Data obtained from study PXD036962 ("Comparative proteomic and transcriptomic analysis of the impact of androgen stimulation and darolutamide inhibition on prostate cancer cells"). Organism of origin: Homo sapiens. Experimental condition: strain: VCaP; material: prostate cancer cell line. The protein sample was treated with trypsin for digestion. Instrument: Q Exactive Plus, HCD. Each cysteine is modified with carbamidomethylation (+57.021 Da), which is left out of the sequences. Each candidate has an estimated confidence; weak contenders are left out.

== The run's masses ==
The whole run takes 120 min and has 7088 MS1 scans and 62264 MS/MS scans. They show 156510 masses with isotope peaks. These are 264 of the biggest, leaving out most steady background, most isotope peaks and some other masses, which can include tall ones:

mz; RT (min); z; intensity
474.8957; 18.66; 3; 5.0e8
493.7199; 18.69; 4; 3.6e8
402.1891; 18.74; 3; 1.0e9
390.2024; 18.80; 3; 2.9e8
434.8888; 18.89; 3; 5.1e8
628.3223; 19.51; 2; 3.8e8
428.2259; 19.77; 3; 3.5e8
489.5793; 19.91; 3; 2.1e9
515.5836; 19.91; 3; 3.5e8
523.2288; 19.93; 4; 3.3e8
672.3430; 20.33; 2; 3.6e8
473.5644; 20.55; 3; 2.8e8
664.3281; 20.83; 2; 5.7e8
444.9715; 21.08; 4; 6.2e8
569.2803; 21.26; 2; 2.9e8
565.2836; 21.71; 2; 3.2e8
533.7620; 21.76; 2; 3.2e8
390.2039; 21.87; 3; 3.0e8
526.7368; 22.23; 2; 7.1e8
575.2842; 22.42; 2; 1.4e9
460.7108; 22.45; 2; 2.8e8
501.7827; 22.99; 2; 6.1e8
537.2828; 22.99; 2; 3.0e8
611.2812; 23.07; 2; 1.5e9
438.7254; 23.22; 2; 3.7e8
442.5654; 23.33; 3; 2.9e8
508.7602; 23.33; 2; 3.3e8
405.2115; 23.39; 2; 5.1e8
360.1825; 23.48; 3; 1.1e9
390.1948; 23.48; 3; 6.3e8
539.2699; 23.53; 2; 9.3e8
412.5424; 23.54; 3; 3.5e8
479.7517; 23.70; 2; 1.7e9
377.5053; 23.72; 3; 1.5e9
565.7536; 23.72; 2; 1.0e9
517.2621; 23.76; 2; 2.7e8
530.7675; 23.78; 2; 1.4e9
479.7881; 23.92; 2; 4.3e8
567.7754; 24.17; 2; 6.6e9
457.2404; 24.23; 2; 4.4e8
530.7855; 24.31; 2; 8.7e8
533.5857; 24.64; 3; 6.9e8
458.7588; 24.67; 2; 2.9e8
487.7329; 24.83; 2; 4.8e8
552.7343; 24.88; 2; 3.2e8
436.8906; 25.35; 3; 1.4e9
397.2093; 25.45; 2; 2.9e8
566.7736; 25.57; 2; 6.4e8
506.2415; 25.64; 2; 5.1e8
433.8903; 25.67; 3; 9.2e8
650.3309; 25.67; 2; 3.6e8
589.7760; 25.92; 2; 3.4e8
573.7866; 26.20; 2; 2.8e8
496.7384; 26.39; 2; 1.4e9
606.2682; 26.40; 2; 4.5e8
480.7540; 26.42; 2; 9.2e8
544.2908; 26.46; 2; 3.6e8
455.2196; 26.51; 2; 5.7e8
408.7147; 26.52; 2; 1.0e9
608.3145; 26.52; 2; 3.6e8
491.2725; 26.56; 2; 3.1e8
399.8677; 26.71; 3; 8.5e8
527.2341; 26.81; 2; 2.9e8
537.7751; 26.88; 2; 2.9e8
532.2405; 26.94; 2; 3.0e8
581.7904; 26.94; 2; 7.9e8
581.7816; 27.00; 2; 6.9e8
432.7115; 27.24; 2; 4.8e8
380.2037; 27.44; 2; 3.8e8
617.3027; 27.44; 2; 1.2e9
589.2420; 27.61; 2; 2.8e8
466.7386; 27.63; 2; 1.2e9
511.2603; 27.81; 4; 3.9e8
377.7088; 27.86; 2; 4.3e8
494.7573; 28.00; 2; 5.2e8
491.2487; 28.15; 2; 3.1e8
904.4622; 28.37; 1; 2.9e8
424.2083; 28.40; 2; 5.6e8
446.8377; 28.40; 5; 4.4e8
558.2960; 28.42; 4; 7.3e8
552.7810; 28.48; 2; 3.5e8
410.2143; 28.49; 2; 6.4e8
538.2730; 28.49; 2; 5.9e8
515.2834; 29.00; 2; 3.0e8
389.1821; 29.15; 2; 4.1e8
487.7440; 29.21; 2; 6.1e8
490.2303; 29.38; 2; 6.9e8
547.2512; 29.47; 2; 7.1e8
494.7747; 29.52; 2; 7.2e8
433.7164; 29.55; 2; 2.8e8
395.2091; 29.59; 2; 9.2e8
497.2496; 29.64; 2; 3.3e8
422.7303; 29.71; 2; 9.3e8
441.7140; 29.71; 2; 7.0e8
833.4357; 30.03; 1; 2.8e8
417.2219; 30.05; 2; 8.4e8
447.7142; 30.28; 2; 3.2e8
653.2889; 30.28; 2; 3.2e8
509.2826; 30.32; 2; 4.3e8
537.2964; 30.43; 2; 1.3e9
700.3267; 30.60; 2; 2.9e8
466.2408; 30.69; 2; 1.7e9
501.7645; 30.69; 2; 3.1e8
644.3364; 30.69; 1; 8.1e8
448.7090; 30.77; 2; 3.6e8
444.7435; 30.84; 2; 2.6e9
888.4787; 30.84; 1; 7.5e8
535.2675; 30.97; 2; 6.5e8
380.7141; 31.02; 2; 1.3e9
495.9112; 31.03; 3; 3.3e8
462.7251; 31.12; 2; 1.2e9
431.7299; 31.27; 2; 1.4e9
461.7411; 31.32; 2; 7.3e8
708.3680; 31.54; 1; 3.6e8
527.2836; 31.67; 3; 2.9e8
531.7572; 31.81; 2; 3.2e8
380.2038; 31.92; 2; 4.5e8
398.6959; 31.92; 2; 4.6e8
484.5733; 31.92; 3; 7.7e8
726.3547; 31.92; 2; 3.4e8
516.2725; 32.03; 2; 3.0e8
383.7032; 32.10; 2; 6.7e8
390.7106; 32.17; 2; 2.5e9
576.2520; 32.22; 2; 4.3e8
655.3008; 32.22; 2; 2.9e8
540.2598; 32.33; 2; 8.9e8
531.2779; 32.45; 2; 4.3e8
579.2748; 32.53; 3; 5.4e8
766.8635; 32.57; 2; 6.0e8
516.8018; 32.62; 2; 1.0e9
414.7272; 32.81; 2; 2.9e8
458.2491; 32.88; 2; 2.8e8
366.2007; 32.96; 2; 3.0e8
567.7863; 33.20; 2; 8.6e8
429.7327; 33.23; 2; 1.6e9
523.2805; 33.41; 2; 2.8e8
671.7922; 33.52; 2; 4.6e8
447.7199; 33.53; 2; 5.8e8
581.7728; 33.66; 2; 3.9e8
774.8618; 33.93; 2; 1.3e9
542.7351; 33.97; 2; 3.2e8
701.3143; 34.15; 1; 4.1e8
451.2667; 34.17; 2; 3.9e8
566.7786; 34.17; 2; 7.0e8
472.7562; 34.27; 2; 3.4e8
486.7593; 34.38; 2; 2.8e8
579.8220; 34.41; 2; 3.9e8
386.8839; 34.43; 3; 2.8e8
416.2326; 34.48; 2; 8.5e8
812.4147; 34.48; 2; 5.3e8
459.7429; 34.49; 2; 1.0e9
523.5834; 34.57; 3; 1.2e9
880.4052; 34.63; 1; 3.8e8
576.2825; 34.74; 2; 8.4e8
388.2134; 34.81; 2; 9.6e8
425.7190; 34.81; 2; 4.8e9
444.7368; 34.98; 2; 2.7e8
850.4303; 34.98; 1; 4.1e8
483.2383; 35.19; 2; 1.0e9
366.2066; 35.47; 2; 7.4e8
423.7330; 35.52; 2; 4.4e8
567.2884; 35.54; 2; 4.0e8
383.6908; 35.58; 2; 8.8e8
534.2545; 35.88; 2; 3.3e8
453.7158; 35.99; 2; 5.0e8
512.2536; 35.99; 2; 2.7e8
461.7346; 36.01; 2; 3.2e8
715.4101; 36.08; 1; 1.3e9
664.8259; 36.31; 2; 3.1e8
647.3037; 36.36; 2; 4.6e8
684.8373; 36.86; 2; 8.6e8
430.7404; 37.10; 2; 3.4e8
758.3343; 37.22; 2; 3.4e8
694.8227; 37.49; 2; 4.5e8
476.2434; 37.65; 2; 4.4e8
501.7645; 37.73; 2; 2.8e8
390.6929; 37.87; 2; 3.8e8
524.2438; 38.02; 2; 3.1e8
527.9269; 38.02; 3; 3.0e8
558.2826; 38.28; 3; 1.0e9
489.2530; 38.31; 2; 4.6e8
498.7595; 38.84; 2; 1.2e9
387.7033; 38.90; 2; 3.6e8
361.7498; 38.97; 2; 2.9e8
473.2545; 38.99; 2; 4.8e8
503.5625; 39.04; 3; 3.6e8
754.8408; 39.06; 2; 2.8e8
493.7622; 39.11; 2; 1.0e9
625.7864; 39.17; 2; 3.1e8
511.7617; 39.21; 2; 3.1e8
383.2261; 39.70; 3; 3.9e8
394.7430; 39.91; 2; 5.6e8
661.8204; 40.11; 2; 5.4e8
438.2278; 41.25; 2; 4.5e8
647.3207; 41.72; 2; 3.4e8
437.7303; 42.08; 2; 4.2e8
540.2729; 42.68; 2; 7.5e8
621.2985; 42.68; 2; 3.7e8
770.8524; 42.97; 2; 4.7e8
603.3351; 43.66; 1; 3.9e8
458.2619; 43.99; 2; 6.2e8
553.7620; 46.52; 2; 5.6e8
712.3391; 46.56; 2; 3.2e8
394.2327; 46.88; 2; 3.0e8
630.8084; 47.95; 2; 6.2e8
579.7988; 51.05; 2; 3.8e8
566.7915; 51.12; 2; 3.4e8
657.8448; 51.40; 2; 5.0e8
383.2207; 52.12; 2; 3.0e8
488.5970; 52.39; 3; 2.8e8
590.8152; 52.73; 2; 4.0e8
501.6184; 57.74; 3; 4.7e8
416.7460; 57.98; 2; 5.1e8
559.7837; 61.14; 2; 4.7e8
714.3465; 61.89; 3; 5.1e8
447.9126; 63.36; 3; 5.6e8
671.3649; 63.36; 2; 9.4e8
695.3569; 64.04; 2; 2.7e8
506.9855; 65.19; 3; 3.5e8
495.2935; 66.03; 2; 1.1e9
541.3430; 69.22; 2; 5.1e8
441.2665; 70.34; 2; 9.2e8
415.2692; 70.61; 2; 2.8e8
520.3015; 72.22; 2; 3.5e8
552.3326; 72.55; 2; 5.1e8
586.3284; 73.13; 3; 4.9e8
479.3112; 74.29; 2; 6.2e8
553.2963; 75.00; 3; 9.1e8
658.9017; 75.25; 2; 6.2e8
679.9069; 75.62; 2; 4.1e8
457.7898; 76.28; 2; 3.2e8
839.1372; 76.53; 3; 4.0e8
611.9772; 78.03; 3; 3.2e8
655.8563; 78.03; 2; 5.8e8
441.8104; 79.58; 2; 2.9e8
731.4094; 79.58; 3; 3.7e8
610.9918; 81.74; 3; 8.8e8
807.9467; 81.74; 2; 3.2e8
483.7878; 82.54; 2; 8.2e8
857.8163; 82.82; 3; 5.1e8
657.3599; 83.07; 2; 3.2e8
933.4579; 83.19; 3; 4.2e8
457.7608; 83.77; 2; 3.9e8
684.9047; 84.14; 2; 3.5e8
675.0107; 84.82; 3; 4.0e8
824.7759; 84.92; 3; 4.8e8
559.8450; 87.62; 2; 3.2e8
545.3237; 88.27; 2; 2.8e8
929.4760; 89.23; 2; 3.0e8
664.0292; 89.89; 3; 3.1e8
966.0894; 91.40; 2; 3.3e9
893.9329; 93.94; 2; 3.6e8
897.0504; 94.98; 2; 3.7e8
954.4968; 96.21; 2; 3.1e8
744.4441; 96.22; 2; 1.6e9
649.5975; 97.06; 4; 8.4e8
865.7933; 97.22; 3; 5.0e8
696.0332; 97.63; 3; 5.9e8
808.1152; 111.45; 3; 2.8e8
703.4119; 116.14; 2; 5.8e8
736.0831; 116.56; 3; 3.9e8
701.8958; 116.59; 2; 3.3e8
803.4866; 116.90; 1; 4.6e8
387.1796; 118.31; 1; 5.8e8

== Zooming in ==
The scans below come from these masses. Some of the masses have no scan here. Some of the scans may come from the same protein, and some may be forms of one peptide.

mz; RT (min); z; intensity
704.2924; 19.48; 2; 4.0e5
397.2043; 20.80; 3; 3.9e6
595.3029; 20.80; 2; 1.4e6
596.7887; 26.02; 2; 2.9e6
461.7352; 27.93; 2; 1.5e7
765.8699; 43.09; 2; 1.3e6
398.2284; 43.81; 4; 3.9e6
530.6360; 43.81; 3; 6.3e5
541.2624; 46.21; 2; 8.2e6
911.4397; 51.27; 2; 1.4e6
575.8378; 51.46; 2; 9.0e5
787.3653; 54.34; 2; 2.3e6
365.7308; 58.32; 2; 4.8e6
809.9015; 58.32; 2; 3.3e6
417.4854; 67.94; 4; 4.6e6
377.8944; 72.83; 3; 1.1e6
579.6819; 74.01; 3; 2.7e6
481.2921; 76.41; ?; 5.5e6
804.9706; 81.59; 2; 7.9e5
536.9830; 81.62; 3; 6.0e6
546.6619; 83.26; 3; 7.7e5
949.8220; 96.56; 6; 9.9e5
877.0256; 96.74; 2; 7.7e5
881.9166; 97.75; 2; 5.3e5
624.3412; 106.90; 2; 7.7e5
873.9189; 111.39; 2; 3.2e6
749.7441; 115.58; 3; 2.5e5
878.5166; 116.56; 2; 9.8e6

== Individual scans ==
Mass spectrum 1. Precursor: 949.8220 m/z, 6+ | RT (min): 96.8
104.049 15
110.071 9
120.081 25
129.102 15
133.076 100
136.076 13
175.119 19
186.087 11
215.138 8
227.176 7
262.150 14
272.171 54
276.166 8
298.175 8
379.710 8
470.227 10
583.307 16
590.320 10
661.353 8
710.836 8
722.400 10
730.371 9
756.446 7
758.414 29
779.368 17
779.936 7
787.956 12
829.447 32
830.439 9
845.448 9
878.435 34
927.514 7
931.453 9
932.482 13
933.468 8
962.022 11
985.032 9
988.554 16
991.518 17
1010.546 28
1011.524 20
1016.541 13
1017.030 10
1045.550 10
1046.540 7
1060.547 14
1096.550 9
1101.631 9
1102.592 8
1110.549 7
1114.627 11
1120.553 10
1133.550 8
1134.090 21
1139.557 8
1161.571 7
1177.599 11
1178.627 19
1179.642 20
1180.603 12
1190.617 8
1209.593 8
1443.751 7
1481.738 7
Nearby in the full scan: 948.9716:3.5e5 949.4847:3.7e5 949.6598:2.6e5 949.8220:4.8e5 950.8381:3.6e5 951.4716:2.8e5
Candidate: no confident match

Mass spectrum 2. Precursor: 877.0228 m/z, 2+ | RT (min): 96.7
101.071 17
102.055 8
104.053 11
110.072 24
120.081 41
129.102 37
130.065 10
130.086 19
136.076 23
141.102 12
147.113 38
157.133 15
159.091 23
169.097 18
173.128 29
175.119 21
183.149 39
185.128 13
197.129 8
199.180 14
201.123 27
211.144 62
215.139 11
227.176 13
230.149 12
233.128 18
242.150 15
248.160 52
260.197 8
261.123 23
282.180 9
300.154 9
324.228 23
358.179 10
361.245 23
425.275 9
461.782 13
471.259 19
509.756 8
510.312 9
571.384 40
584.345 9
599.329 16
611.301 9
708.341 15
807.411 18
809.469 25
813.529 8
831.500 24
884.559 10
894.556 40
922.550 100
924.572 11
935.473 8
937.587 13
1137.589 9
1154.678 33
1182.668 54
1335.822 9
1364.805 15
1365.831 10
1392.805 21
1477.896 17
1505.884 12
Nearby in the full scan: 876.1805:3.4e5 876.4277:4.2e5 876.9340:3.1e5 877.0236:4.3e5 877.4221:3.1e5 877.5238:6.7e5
Candidate: (+27.99)-RFPVAPLIPYPLITK (confidence 0.30); something unlisted (confidence 0.70)
Fragment ions:
120.08: imm(F)
129.10: y1-H2O
130.09: y1-NH3
136.08: imm(Y)
147.11: y1
230.15: y2-H2O
248.16: y2
282.18: internal APL
324.23: internal PLI
358.18: internal PYP
361.25: y3
425.28: internal PLIT
461.78: b8^2+
471.26: internal IPYP
510.31: b9^2+
571.38: y5
584.35: internal PLIPY
599.33: b5
809.47: b7
831.50: y7
894.56: a8
922.55: b8
1154.68: a10
1182.67: b10
1364.81: a12
1392.81: b12
1477.90: a13
1505.88: b13

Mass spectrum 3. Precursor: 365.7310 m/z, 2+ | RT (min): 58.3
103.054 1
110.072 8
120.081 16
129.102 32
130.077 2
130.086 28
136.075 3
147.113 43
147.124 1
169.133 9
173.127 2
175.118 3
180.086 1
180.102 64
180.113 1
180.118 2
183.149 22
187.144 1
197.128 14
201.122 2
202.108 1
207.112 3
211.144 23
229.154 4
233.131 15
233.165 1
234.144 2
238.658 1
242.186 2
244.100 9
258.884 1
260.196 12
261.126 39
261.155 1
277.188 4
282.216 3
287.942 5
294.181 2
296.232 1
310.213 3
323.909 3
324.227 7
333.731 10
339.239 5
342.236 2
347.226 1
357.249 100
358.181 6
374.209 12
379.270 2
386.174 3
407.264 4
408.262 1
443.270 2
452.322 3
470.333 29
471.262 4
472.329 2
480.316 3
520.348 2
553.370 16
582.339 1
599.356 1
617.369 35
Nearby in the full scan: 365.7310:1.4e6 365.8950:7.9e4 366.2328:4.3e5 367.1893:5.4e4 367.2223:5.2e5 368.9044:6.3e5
Candidate: KSSAPLK (confidence 0.75); something unlisted (confidence 0.25)
Fragment ions:
129.10: y1-H2O
130.09: y1-NH3
147.11: y1
242.19: y2-H2O
260.20: y2
339.24: y3-H2O
357.25: y3

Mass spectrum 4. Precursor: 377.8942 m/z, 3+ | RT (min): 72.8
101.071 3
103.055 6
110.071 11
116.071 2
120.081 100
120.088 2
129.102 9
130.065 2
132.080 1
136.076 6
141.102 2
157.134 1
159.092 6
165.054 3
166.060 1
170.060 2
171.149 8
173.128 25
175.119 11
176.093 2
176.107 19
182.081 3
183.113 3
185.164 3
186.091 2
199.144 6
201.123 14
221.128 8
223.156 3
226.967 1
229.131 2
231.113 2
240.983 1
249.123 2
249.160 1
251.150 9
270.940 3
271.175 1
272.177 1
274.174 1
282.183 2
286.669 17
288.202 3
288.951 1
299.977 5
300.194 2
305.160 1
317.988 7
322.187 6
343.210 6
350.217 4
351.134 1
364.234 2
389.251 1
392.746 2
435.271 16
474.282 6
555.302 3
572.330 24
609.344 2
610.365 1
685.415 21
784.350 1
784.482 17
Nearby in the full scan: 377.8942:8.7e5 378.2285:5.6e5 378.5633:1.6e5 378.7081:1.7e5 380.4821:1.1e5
Candidate: FTVVLHIFR (confidence 0.99)
Fragment ions:
110.07: imm(H)
120.08: imm(F)
171.15: internal VV-CO
173.13: internal TV-CO
175.12: y1
183.11: internal TV-H2O
199.14: internal VV
201.12: internal TV
221.13: a2
223.16: internal LH-CO
231.11: b2-H2O
249.12: b2
251.15: internal LH
282.18: internal TVV-H2O
286.67: y4^2+
300.19: internal TVV
305.16: y2-NH3
322.19: y2
343.21: y5^2+
350.22: internal VLH
364.23: internal LHI
392.75: y6^2+
435.27: y3
555.30: y4-NH3
572.33: y4
685.42: y5
784.48: y6

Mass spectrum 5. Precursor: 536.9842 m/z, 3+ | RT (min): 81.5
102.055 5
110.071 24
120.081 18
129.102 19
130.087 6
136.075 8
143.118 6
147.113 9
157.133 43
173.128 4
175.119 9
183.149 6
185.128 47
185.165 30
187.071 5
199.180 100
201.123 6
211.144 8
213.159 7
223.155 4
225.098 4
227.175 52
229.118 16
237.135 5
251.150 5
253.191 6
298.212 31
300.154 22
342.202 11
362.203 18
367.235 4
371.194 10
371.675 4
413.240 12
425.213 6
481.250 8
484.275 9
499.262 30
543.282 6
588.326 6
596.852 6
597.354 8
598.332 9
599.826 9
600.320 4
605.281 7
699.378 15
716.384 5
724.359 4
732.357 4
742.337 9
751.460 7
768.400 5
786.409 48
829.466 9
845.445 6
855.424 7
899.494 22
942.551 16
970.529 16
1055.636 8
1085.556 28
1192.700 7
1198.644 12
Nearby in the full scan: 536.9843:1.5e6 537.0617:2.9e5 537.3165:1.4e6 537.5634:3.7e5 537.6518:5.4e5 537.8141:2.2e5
Candidate: ILALLDALSTVHSQK (confidence 0.99)
Fragment ions:
110.07: imm(H)
129.10: y1-H2O
130.09: y1-NH3
147.11: y1
157.13: internal LA-CO
173.13: internal LS-CO
185.13: internal LA
187.07: internal DA
199.18: a2
201.12: internal LS
225.10: internal HS
227.18: b2
229.12: internal LD
237.14: internal VH
298.21: b3
300.15: internal LDA
342.20: internal LLD
362.20: y3
413.24: internal ALLD
425.21: internal STVH
481.25: y4-H2O
499.26: y4
543.28: y10^2+
598.33: y5
599.83: y11^2+
699.38: y6
768.40: y7-H2O
786.41: y7
899.49: y8
970.53: y9
1085.56: y10
1198.64: y11

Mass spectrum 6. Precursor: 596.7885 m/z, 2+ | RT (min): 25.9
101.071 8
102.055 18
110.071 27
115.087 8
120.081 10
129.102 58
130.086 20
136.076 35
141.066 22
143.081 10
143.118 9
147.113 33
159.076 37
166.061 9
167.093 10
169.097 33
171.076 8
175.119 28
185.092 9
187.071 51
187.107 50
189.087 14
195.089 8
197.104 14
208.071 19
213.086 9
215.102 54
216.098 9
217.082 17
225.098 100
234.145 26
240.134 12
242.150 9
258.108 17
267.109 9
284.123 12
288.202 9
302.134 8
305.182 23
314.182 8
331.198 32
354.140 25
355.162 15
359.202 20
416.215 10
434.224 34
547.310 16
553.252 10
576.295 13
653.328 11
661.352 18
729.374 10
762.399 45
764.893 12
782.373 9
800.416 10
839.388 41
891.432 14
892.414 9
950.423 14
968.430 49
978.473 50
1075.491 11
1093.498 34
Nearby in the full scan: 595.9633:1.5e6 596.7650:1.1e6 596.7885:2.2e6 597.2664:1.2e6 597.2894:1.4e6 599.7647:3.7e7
Candidate: VDSETNIEASK (confidence 0.99)
Fragment ions:
102.06: imm(E)
129.10: y1-H2O
130.09: y1-NH3
147.11: y1
187.11: a2
215.10: b2
234.15: y2
284.12: b3-H2O
302.13: b3
305.18: y3
416.22: y4-H2O
434.22: y4
547.31: y5
661.35: y6
762.40: y7
978.47: y9
1075.49: y10-H2O
1093.50: y10
Further peaks fit a co-eluting peptide: GEAAAERPGEAAVASSPSK, 3+, precursor 595.63. Ions: b2 187.07, b3 258.11, y3 331.20, y6 576.30, b8 782.37

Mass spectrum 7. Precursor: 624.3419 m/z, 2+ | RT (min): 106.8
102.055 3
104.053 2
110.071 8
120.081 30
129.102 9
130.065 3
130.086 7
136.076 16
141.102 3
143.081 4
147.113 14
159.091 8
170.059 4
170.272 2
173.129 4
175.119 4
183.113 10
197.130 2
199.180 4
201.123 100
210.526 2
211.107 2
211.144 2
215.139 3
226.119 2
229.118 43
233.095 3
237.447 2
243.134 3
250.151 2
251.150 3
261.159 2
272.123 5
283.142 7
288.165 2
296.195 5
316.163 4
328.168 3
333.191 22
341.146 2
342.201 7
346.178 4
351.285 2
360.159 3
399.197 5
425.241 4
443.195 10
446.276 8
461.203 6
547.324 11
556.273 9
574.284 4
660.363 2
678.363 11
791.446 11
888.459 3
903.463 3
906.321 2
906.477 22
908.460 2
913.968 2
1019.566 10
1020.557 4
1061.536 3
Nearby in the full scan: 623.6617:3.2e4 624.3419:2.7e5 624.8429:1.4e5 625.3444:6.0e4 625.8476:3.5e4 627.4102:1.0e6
Candidate: DLIDLMTLWK (confidence 0.99)
Fragment ions:
104.05: imm(M)
129.10: y1-H2O
130.09: y1-NH3
147.11: y1
159.09: imm(W)
197.13: internal TL-H2O
201.12: a2
211.11: b2-H2O
215.14: internal TL
229.12: b2
233.10: internal MT
316.16: y2-NH3
328.17: internal LMT-H2O
333.19: y2
342.20: b3
346.18: internal LMT
360.16: internal DLM
446.28: y3
461.20: internal DLMT
547.32: y4
678.36: y5
791.45: y6
888.46: y7-H2O
906.48: y7
1019.57: y8

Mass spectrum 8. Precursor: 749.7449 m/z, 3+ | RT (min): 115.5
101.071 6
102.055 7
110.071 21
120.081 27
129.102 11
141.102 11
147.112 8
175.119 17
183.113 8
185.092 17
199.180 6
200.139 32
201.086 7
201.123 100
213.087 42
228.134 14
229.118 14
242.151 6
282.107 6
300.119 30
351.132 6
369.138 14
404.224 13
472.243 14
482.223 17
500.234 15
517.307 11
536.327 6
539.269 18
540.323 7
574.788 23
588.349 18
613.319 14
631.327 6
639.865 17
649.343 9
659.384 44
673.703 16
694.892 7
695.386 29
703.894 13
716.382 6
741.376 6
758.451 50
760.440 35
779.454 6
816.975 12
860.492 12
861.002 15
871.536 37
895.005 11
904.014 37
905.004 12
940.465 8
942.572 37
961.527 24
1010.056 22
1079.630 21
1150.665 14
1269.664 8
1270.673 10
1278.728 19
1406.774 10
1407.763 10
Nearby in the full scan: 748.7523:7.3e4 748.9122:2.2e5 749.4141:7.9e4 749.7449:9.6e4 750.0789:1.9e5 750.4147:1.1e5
Candidate: DLPDSSLIQGAAHAIVAAITQR (confidence 0.99)
Fragment ions:
101.07: imm(Q)
110.07: imm(H)
175.12: y1
185.09: internal PD-CO
201.12: a2
213.09: internal PD
229.12: b2
242.15: internal IQ
282.11: internal PDS-H2O
300.12: internal PDS
404.22: y3
500.23: internal PDSSL
517.31: y4
540.32: y10^2+
588.35: y5
613.32: internal PDSSLI
639.87: y13^2+
659.38: y6
673.70: y20^3+
694.89: y14-H2O^2+
695.39: y14-NH3^2+
703.89: y14^2+
758.45: y7
760.44: y15^2+
816.98: y16^2+
860.49: y17^2+
871.54: y8
895.01: y18-H2O^2+
904.01: y18^2+
942.57: y9
961.53: y19^2+
1010.06: y20^2+
1079.63: y10
1150.67: y11
1278.73: y13
1406.77: y14

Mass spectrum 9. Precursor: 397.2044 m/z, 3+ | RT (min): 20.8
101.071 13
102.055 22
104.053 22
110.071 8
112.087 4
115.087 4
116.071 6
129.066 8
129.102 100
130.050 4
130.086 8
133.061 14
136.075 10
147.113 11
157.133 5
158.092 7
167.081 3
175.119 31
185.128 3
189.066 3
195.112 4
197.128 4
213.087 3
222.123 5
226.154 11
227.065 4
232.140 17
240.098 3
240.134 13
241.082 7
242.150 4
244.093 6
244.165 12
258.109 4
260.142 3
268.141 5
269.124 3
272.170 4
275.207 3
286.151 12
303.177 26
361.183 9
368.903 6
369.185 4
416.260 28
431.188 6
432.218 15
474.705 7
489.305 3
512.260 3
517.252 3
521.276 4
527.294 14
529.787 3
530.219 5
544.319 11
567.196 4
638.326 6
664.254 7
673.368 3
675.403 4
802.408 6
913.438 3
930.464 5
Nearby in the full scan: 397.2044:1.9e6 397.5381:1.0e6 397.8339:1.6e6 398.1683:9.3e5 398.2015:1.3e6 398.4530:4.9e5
Candidate: MKQEEQLQR (confidence 0.99)
Fragment ions:
101.07: imm(Q)
102.06: imm(E)
104.05: imm(M)
112.09: imm(R-NH3)
158.09: y1-NH3
175.12: y1
260.14: b2
268.14: y6^3+
286.15: y2-NH3
303.18: y2
416.26: y3
517.25: b4
521.28: y8-NH3^2+
527.29: y4-NH3
529.79: y8^2+
544.32: y4
673.37: y5
802.41: y6
913.44: y7-NH3
930.46: y7

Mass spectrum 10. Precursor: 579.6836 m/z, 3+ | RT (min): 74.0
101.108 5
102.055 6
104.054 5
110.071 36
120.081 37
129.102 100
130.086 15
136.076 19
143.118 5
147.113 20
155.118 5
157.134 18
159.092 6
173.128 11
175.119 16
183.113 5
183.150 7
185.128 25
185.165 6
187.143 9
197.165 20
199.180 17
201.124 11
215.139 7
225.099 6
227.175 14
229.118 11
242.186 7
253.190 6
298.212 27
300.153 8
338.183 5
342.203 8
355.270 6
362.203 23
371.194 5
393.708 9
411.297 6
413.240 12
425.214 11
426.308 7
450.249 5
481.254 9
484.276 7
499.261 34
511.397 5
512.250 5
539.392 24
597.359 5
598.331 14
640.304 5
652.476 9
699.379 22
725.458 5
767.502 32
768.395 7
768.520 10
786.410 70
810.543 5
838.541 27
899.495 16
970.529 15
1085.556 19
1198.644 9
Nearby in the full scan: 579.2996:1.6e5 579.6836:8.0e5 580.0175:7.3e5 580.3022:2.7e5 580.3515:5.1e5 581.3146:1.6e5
Compared with scan 5, the neutral mass is about 128.10 Da heavier. The peaks in common include scan 5's y4, y5, y6, y7, y8, y9, y10 and y11. Shifted by that mass: that scan's b2 to 355.27 (b3 here), b3 to 426.31 (b4 here).
Candidate: KILALLDALSTVHSQK (confidence 0.99)
Fragment ions:
101.11: a1
110.07: imm(H)
129.10: y1-H2O
130.09: y1-NH3
147.11: y1
157.13: internal LA-CO
173.13: internal LS-CO
183.11: internal LS-H2O
185.13: internal LA
199.18: internal IL-CO
201.12: internal LS
225.10: internal HS
227.18: internal IL
229.12: internal LD
242.19: b2
298.21: internal ILA
300.15: internal LDA
338.18: internal TVH
342.20: internal LLD
355.27: b3
362.20: y3
393.71: y7^2+
411.30: internal ILAL
413.24: internal ALLD
425.21: internal STVH
426.31: b4
450.25: y8^2+
481.25: y4-H2O
499.26: y4
511.40: a5
539.39: b5
598.33: y5
652.48: b6
699.38: y6
767.50: b7
768.40: y7-H2O
786.41: y7
810.54: a8
838.54: b8
899.50: y8
970.53: y9
1085.56: y10
1198.64: y11

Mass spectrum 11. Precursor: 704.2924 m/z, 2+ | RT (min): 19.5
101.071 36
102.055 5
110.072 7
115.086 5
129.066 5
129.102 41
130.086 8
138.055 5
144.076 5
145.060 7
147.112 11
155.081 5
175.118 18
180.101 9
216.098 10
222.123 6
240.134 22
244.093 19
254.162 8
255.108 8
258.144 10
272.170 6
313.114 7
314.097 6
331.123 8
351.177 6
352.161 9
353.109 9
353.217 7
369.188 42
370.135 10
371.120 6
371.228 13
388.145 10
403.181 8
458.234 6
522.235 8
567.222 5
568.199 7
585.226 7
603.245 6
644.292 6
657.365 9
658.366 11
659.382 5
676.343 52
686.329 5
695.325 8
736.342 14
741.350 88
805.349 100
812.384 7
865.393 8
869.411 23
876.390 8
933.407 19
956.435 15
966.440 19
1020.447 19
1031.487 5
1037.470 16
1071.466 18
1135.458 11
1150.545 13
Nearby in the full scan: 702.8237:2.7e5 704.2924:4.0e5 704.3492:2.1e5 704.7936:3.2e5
Candidate: GSQDSGAPGEAM(+15.99)ER (confidence 0.99)
Fragment ions:
101.07: imm(Q)
102.06: imm(E)
145.06: b2
175.12: y1
216.10: internal SGA
255.11: b3-H2O
313.11: internal SQD-H2O
331.12: internal SQD
370.14: b4-H2O
371.12: b4-NH3
388.15: b4
403.18: y7^2+
458.23: y4-CH4SO
522.24: y4
585.23: b7-H2O
603.25: b7
741.35: y7-CH4SO
805.35: y7
812.38: y8-CH4SO
869.41: y9-CH4SO
876.39: y8
933.41: y9
956.44: y10-CH4SO
1020.45: y10
1071.47: y11-CH4SO
1135.46: y11

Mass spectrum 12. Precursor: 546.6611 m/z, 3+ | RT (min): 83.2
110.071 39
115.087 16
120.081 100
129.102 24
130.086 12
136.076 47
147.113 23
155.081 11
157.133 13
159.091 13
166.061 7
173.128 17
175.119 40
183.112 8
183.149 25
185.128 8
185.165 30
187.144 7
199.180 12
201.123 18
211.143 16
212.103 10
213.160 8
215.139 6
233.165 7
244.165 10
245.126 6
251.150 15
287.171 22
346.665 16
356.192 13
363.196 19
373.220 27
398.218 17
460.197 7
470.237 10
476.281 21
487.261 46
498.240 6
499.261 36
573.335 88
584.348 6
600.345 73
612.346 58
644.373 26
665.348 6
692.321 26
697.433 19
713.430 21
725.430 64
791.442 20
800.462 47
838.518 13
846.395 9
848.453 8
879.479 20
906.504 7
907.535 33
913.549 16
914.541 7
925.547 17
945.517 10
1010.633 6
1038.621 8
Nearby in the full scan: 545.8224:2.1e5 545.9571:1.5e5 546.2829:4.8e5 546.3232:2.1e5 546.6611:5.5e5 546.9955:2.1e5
Candidate: RVNELLLSILNPTR (confidence 0.99)
Fragment ions:
120.08: b2-NH3^2+
173.13: internal LS-CO
175.12: y1
183.11: internal LS-H2O
201.12: internal LS
212.10: internal NP
356.19: y3-NH3
373.22: y3
470.24: y4-NH3
487.26: y4
499.26: b4
584.35: a5
600.35: y5
612.35: b5
697.43: a6
713.43: y6
725.43: b6
800.46: y7
838.52: b7
907.54: b8-H2O
913.55: y8
925.55: b8
1010.63: a9
1038.62: b9

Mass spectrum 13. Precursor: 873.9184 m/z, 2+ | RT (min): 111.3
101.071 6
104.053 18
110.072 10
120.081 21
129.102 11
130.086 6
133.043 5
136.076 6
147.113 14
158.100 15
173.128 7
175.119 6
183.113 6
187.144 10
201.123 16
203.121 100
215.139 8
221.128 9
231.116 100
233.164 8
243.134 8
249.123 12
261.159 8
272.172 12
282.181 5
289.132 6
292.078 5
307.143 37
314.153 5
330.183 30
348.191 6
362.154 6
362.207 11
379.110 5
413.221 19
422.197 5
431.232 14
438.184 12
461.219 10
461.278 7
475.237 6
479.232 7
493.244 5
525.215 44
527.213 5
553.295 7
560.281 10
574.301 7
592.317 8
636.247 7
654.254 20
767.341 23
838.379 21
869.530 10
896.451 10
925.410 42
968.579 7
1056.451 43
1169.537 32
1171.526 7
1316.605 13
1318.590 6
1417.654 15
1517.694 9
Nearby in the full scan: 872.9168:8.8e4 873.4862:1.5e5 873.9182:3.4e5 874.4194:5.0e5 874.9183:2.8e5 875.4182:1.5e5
Candidate: MVVTFLMSALESMCK (confidence 0.99)
Fragment ions:
104.05: imm(M)
120.08: imm(F)
129.10: y1-H2O
130.09: y1-NH3
133.04: imm(C(cam))
147.11: y1
173.13: internal VT-CO
183.11: internal VT-H2O
201.12: internal VT
203.12: a2
215.14: internal LE-CO
221.13: internal TF-CO
231.12: b2
233.16: internal FL-CO
243.13: internal LE
249.12: internal TF
261.16: internal FL
289.13: y2-H2O
292.08: internal MC
307.14: y2
330.18: b3
348.19: internal VTF
362.21: internal TFL
379.11: internal SMC
413.22: b4-H2O
431.23: b4
438.18: y3
461.28: internal VTFL
479.23: internal FLMS
493.24: internal TFLM
525.22: y4
636.25: y5-H2O
654.25: y5
767.34: y6
838.38: y7
925.41: y8
1056.45: y9
1169.54: y10
1316.61: y11
1417.65: y12

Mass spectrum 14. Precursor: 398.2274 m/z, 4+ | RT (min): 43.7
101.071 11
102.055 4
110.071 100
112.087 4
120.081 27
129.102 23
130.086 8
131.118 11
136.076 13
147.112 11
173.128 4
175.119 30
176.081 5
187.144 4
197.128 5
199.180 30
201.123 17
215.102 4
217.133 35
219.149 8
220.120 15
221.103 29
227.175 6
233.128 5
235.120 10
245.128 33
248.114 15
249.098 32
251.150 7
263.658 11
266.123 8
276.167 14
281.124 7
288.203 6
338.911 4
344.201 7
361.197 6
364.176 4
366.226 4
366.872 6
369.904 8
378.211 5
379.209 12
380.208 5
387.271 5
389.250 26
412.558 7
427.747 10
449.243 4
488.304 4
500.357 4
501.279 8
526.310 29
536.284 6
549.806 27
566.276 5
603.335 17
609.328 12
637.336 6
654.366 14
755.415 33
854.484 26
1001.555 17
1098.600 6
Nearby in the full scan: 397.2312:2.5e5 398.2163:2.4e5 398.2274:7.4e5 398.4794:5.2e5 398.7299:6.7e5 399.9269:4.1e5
Candidate: LLQHPFVTQHLTR (confidence 0.99)
Fragment ions:
101.07: imm(Q)
110.07: imm(H)
112.09: imm(R-NH3)
120.08: imm(F)
173.13: internal VT-CO
175.12: y1
199.18: a2
201.12: internal VT
217.13: internal PF-CO
227.18: b2
235.12: internal HP
245.13: internal PF
251.15: internal HL
263.66: y4^2+
266.12: internal QH
276.17: y2
366.87: y9^3+
378.21: y6^2+
379.21: internal LQH
389.25: y3
412.56: y10^3+
427.75: y7^2+
501.28: y8^2+
526.31: y4
549.81: y9^2+
609.33: y10-H2O^2+
637.34: y5-NH3
654.37: y5
755.42: y6
854.48: y7
1001.56: y8
1098.60: y9

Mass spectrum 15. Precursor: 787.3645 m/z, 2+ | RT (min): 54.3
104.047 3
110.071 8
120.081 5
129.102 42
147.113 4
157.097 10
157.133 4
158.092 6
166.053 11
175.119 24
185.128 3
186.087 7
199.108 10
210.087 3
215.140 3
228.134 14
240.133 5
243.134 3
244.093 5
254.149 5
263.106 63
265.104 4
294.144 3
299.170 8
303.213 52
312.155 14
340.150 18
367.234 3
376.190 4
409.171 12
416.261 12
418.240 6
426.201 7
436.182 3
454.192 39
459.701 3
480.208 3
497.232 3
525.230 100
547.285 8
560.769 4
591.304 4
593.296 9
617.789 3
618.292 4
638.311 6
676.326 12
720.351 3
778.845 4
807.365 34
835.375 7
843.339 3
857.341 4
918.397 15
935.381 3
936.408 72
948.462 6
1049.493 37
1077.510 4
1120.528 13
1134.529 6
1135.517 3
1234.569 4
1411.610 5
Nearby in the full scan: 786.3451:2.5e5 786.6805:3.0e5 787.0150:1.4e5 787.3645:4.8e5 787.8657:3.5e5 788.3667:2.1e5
Candidate: ED(-18.01)INAIEMEEDKR (confidence 0.70); E(-18.01)DINAIEMEEDKR (confidence 0.15); something unlisted (confidence 0.15)
Too few site-determining ions to place the modification firmly.
Fragment ions under the best match:
157.13: internal AI-CO
158.09: y1-NH3
175.12: y1
185.13: internal AI
186.09: internal NA
215.14: internal IE-CO
228.13: internal IN
243.13: internal IE
299.17: internal INA
303.21: y2
312.16: a3
340.15: b3
418.24: y3
426.20: a4
436.18: b4-H2O
454.19: b4
459.70: y7-H2O^2+
497.23: a5
525.23: b5
547.29: y4
560.77: y9^2+
617.79: y10^2+
618.29: y10^2+ 13C
638.31: b6
676.33: y5
778.85: p-NH3^2+
807.37: y6
918.40: y7-H2O
936.41: y7
1049.49: y8
1120.53: y9
1234.57: y10

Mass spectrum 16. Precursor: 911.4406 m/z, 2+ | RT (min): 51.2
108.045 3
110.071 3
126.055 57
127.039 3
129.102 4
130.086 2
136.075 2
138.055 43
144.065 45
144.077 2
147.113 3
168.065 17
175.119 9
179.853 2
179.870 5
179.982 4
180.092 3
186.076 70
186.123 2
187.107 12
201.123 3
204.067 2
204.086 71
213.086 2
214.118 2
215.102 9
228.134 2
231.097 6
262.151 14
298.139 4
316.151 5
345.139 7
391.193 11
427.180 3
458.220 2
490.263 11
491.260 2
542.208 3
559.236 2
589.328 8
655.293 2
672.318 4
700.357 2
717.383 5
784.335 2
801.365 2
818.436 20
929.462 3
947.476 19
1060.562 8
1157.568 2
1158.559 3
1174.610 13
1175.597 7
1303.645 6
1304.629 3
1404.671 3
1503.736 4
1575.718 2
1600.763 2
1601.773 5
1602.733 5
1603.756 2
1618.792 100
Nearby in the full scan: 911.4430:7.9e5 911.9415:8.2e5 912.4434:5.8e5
Candidate: DVTENLETQVVESR + O-linked sugar of composition HexNAc1 (+203.079 Da) (site open) (confidence 0.90)
Fragment ions:
138.06: HexNAc fragment
144.07: HexNAc fragment
168.07: HexNAc-2H2O
175.12: y1
186.08: HexNAc-H2O
187.11: a2
201.12: internal VT
204.09: HexNAc
213.09: internal TE-H2O
215.10: b2
228.13: internal NL
231.10: internal TE
262.15: y2
298.14: b3-H2O
316.15: b3
345.14: internal TEN
391.19: y3
427.18: b4-H2O
458.22: internal TENL
490.26: y4
542.21: b5-NH3
559.24: b5
589.33: y5
655.29: b6-NH3
672.32: b6
700.36: y6-NH3
717.38: y6
784.34: b7-NH3
801.37: b7
818.44: y7
929.46: y8-H2O
947.48: y8
1060.56: y9
1157.57: y10-NH3
1174.61: y10
1303.65: y11
1618.79: Y0

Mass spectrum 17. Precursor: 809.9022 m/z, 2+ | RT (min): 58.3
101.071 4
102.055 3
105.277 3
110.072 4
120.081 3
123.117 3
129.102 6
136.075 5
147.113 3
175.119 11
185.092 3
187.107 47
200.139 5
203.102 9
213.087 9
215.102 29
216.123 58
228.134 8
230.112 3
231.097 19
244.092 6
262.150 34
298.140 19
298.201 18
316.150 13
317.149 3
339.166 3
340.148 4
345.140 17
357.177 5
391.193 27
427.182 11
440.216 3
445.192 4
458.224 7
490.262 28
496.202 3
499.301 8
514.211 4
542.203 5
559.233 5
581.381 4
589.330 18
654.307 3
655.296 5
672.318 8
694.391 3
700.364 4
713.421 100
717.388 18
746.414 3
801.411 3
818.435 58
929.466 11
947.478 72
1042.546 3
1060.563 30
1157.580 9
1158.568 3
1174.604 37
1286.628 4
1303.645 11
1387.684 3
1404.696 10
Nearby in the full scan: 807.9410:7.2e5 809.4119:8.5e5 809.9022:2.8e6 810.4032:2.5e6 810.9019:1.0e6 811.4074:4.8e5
Candidate: DVTENLETQVVESR (confidence 0.99)
Fragment ions:
101.07: imm(Q)
102.06: imm(E)
175.12: y1
187.11: a2
200.14: internal NL-CO
203.10: internal TE-CO
213.09: internal TE-H2O
215.10: b2
228.13: internal NL
230.11: internal TQ
231.10: internal TE
244.09: internal EN
262.15: y2
298.14: b3-H2O
316.15: b3
339.17: internal ENL-H2O
345.14: internal TEN
357.18: internal ENL
391.19: y3
427.18: b4-H2O
445.19: b4
458.22: internal TENL
490.26: y4
542.20: b5-NH3
559.23: b5
589.33: y5
654.31: b6-H2O
655.30: b6-NH3
672.32: b6
700.36: y6-NH3
717.39: y6
801.41: y7-NH3
818.44: y7
929.47: y8-H2O
947.48: y8
1042.55: y9-H2O
1060.56: y9
1157.58: y10-NH3
1174.60: y10
1286.63: y11-NH3
1303.65: y11
1404.70: y12

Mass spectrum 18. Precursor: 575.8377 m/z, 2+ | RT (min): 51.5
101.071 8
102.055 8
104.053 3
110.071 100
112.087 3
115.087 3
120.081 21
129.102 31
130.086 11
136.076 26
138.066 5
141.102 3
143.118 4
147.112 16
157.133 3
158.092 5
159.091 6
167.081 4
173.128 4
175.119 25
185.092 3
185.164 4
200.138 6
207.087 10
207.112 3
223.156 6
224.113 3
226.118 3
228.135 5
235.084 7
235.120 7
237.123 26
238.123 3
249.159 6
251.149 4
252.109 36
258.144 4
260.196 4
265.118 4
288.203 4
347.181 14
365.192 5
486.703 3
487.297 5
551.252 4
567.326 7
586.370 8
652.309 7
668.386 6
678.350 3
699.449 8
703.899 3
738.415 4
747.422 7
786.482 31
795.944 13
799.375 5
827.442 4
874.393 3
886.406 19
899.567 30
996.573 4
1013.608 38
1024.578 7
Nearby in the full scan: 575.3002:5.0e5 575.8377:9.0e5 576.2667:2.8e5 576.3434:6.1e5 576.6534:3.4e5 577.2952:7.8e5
Candidate: HNISLVAQLR (confidence 0.99)
Fragment ions:
101.07: imm(Q)
110.07: imm(H)
112.09: imm(R-NH3)
158.09: y1-NH3
175.12: y1
200.14: internal NI-CO
224.11: a2
228.14: internal NI
235.08: b2-NH3
252.11: b2
288.20: y2
347.18: b3-H2O
365.19: b3
487.30: y4
567.33: p-NH3^2+
586.37: y5
699.45: y6
786.48: y7
899.57: y8
996.57: y9-NH3
1013.61: y9

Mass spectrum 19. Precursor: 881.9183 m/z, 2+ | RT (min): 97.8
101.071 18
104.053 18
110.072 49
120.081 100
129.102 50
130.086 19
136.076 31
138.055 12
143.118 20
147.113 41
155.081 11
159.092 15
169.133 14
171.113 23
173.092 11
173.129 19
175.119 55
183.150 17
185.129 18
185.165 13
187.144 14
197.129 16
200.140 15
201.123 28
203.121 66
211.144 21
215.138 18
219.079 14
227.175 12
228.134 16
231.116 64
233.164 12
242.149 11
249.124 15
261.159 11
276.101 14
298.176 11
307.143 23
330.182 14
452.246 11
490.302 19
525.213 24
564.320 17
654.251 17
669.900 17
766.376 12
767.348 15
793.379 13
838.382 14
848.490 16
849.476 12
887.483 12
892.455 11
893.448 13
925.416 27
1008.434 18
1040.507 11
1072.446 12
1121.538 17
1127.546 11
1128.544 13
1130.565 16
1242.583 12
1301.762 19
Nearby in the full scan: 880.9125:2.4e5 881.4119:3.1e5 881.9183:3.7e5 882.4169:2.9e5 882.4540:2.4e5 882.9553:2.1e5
Compared with scan 13, the neutral mass is about 16.00 Da heavier. Recurring here: scan 13's b3, y1, y2, y4, y5, y6, y7 and y8. Shifted by that mass: scan 13's y9 to 1072.45.
Candidate: MVVTFLM(+15.99)SALESMCK (confidence 0.99)
Fragment ions:
104.05: imm(M)
120.08: imm(F)
129.10: y1-H2O
130.09: y1-NH3
147.11: y1
203.12: a2
231.12: b2
307.14: y2
330.18: b3
525.21: y4
654.25: y5
767.35: y6
838.38: y7
925.42: y8
1072.45: y9
1121.54: y10-CH4SO

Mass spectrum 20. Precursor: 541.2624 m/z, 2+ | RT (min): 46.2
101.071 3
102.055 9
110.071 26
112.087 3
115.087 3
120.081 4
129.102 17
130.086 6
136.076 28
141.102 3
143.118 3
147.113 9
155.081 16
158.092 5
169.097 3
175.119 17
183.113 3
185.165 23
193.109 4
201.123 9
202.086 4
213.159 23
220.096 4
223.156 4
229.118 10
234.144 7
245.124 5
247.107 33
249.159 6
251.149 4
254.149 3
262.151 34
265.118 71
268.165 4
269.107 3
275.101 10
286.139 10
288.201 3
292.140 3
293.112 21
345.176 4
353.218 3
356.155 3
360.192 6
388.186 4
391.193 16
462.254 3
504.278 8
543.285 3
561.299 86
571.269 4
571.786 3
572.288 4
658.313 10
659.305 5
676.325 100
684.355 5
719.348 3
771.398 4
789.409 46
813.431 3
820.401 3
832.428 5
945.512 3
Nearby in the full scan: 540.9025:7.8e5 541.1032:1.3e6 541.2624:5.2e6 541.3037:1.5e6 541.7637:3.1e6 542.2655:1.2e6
Candidate: EYIDGLESR (confidence 0.99)
Fragment ions:
102.06: a1
112.09: imm(R-NH3)
136.08: imm(Y)
158.09: y1-NH3
175.12: y1
201.12: internal ID-CO
229.12: internal ID
245.12: y2-NH3
262.15: y2
265.12: a2
275.10: b2-H2O
286.14: internal IDG
293.11: b2
388.19: b3-H2O
391.19: y3
504.28: y4
543.29: y5-H2O
561.30: y5
658.31: y6-H2O
659.31: y6-NH3
676.33: y6
771.40: y7-H2O
789.41: y7

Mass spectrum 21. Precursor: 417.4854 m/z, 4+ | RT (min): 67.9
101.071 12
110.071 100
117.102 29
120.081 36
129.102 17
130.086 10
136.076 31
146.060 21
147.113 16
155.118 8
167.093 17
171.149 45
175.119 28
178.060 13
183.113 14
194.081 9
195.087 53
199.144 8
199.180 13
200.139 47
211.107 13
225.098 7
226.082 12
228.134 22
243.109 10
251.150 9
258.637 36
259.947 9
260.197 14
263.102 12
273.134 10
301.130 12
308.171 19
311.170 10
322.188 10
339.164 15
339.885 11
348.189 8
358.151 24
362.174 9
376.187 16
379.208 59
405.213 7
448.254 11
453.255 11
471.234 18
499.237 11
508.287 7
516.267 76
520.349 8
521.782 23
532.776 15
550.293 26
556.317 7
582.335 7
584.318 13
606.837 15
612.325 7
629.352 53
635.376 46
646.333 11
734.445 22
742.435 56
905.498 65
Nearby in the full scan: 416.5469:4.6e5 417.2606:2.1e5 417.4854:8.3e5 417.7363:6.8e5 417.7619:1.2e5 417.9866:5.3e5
Candidate: VQNLLGHYLIHGFR (confidence 0.99)
Fragment ions:
101.07: imm(Q)
110.07: imm(H)
120.08: imm(F)
136.08: imm(Y)
167.09: internal GH-CO
175.12: y1
195.09: internal GH
200.14: a2
211.11: b2-NH3
228.13: b2
243.11: internal QN
251.15: internal IH
258.64: y4^2+
273.13: internal HY-CO
301.13: internal HY
308.17: internal LGH
322.19: y2
348.19: y8^3+
358.15: internal GHY
379.21: y3
453.26: y7^2+
471.23: internal LGHY
499.24: y4-NH3
516.27: y4
521.78: y8^2+
550.29: y9^2+
606.84: y10^2+
612.33: y5-NH3
629.35: y5
742.44: y6
905.50: y7

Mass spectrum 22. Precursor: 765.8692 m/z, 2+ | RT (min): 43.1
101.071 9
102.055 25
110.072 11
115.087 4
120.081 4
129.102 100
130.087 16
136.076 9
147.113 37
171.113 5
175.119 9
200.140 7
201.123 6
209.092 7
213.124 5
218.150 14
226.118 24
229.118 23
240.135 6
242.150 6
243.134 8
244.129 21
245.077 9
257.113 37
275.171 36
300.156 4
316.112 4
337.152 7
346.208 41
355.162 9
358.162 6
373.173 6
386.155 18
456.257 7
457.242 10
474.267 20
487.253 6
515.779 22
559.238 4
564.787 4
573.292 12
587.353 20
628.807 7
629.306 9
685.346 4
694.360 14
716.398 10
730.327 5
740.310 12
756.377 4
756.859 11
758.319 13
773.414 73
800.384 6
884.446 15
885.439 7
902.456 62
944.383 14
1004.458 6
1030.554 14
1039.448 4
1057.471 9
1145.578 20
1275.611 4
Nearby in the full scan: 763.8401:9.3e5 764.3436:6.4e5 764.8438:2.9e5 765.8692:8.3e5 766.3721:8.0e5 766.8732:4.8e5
Candidate: (+27.99)-DLEDKEGEIQAGAK (confidence 0.90)
Fragment ions:
101.07: imm(Q)
102.06: imm(E)
129.10: y1-H2O
130.09: y1-NH3
147.11: y1
200.14: y2-H2O
201.12: y2-NH3
218.15: y2
229.12: a2
242.15: internal IQ
243.13: internal LE
244.13: internal DK
245.08: internal ED
257.11: b2
275.17: y3
300.16: internal GEI
316.11: internal EGE
346.21: y4
355.16: internal EDK-H2O
358.16: a3
373.17: internal EDK
386.16: b3
457.24: y5-NH3
474.27: y5
515.78: y10^2+
573.29: y11^2+
587.35: y6
628.81: y12-H2O^2+
629.31: y12-NH3^2+
685.35: y13-H2O^2+
694.36: y13^2+
716.40: y7
730.33: a6
740.31: b6-H2O
756.86: p-H2O^2+
758.32: b6
773.41: y8
884.45: y9-H2O
902.46: y9
944.38: b8
1030.55: y10
1039.45: b9-H2O
1057.47: b9
1145.58: y11

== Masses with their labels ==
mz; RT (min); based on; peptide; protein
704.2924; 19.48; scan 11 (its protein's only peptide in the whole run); GSQDSGAPGEAM(+15.99)ER; UPF3A (rests on one peptide)
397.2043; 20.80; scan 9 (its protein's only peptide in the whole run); MKQEEQLQR; B3GAT3 (rests on one peptide)
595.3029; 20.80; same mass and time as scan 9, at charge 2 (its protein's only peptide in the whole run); MKQEEQLQR; B3GAT3 (rests on one peptide)
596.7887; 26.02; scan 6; VDSETNIEASK; SETD2
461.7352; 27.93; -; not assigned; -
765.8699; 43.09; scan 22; (+27.99)-DLEDKEGEIQAGAK; DYNC1I2
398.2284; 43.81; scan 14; LLQHPFVTQHLTR; MAP4K3
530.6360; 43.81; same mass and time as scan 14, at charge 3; LLQHPFVTQHLTR; MAP4K3
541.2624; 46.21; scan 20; EYIDGLESR; CREB3L4
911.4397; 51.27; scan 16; DVTENLETQVVESR and O-linked sugar of composition HexNAc1 (+203.079 Da), position not fixed by the fragments; CREB3L4
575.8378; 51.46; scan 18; HNISLVAQLR; CREB3L4
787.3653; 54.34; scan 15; ED(-18.01)INAIEMEEDKR (site uncertain); RBM25
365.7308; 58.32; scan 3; KSSAPLK (uncertain); SETD2, if the peptide is right
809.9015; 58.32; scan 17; DVTENLETQVVESR; CREB3L4
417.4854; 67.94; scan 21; VQNLLGHYLIHGFR; WDR6
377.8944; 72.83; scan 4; FTVVLHIFR; GTPBP6
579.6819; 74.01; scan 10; KILALLDALSTVHSQK; BMS1
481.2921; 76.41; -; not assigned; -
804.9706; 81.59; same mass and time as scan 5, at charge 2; ILALLDALSTVHSQK; BMS1
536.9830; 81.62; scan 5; ILALLDALSTVHSQK; BMS1
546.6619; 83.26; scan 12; RVNELLLSILNPTR; ZER1
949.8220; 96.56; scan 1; not assigned; -
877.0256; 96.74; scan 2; (+27.99)-RFPVAPLIPYPLITK (only a guess); RBM25, if the peptide is right
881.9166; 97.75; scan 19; MVVTFLM(+15.99)SALESMCK; GTF2I
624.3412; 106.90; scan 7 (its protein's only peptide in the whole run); DLIDLMTLWK; FBXO6 (rests on one peptide)
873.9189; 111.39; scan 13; MVVTFLMSALESMCK; GTF2I
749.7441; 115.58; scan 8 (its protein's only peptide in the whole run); DLPDSSLIQGAAHAIVAAITQR; JAG2 (rests on one peptide)
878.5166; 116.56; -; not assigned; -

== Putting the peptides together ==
- Scans 5 and 10: 2 peptides of Ribosome biogenesis protein BMS1 homolog (BMS1, Q14692). These scans cover residues 1206-1221 of its 1282 residues.
- Scans 16, 17, 18 and 20: 3 peptides of Cyclic AMP-responsive element-binding protein 3-like protein 4 (CREB3L4, Q8TEY5). These scans cover residues 240-248, 269-278 and 342-355 of its 395 residues.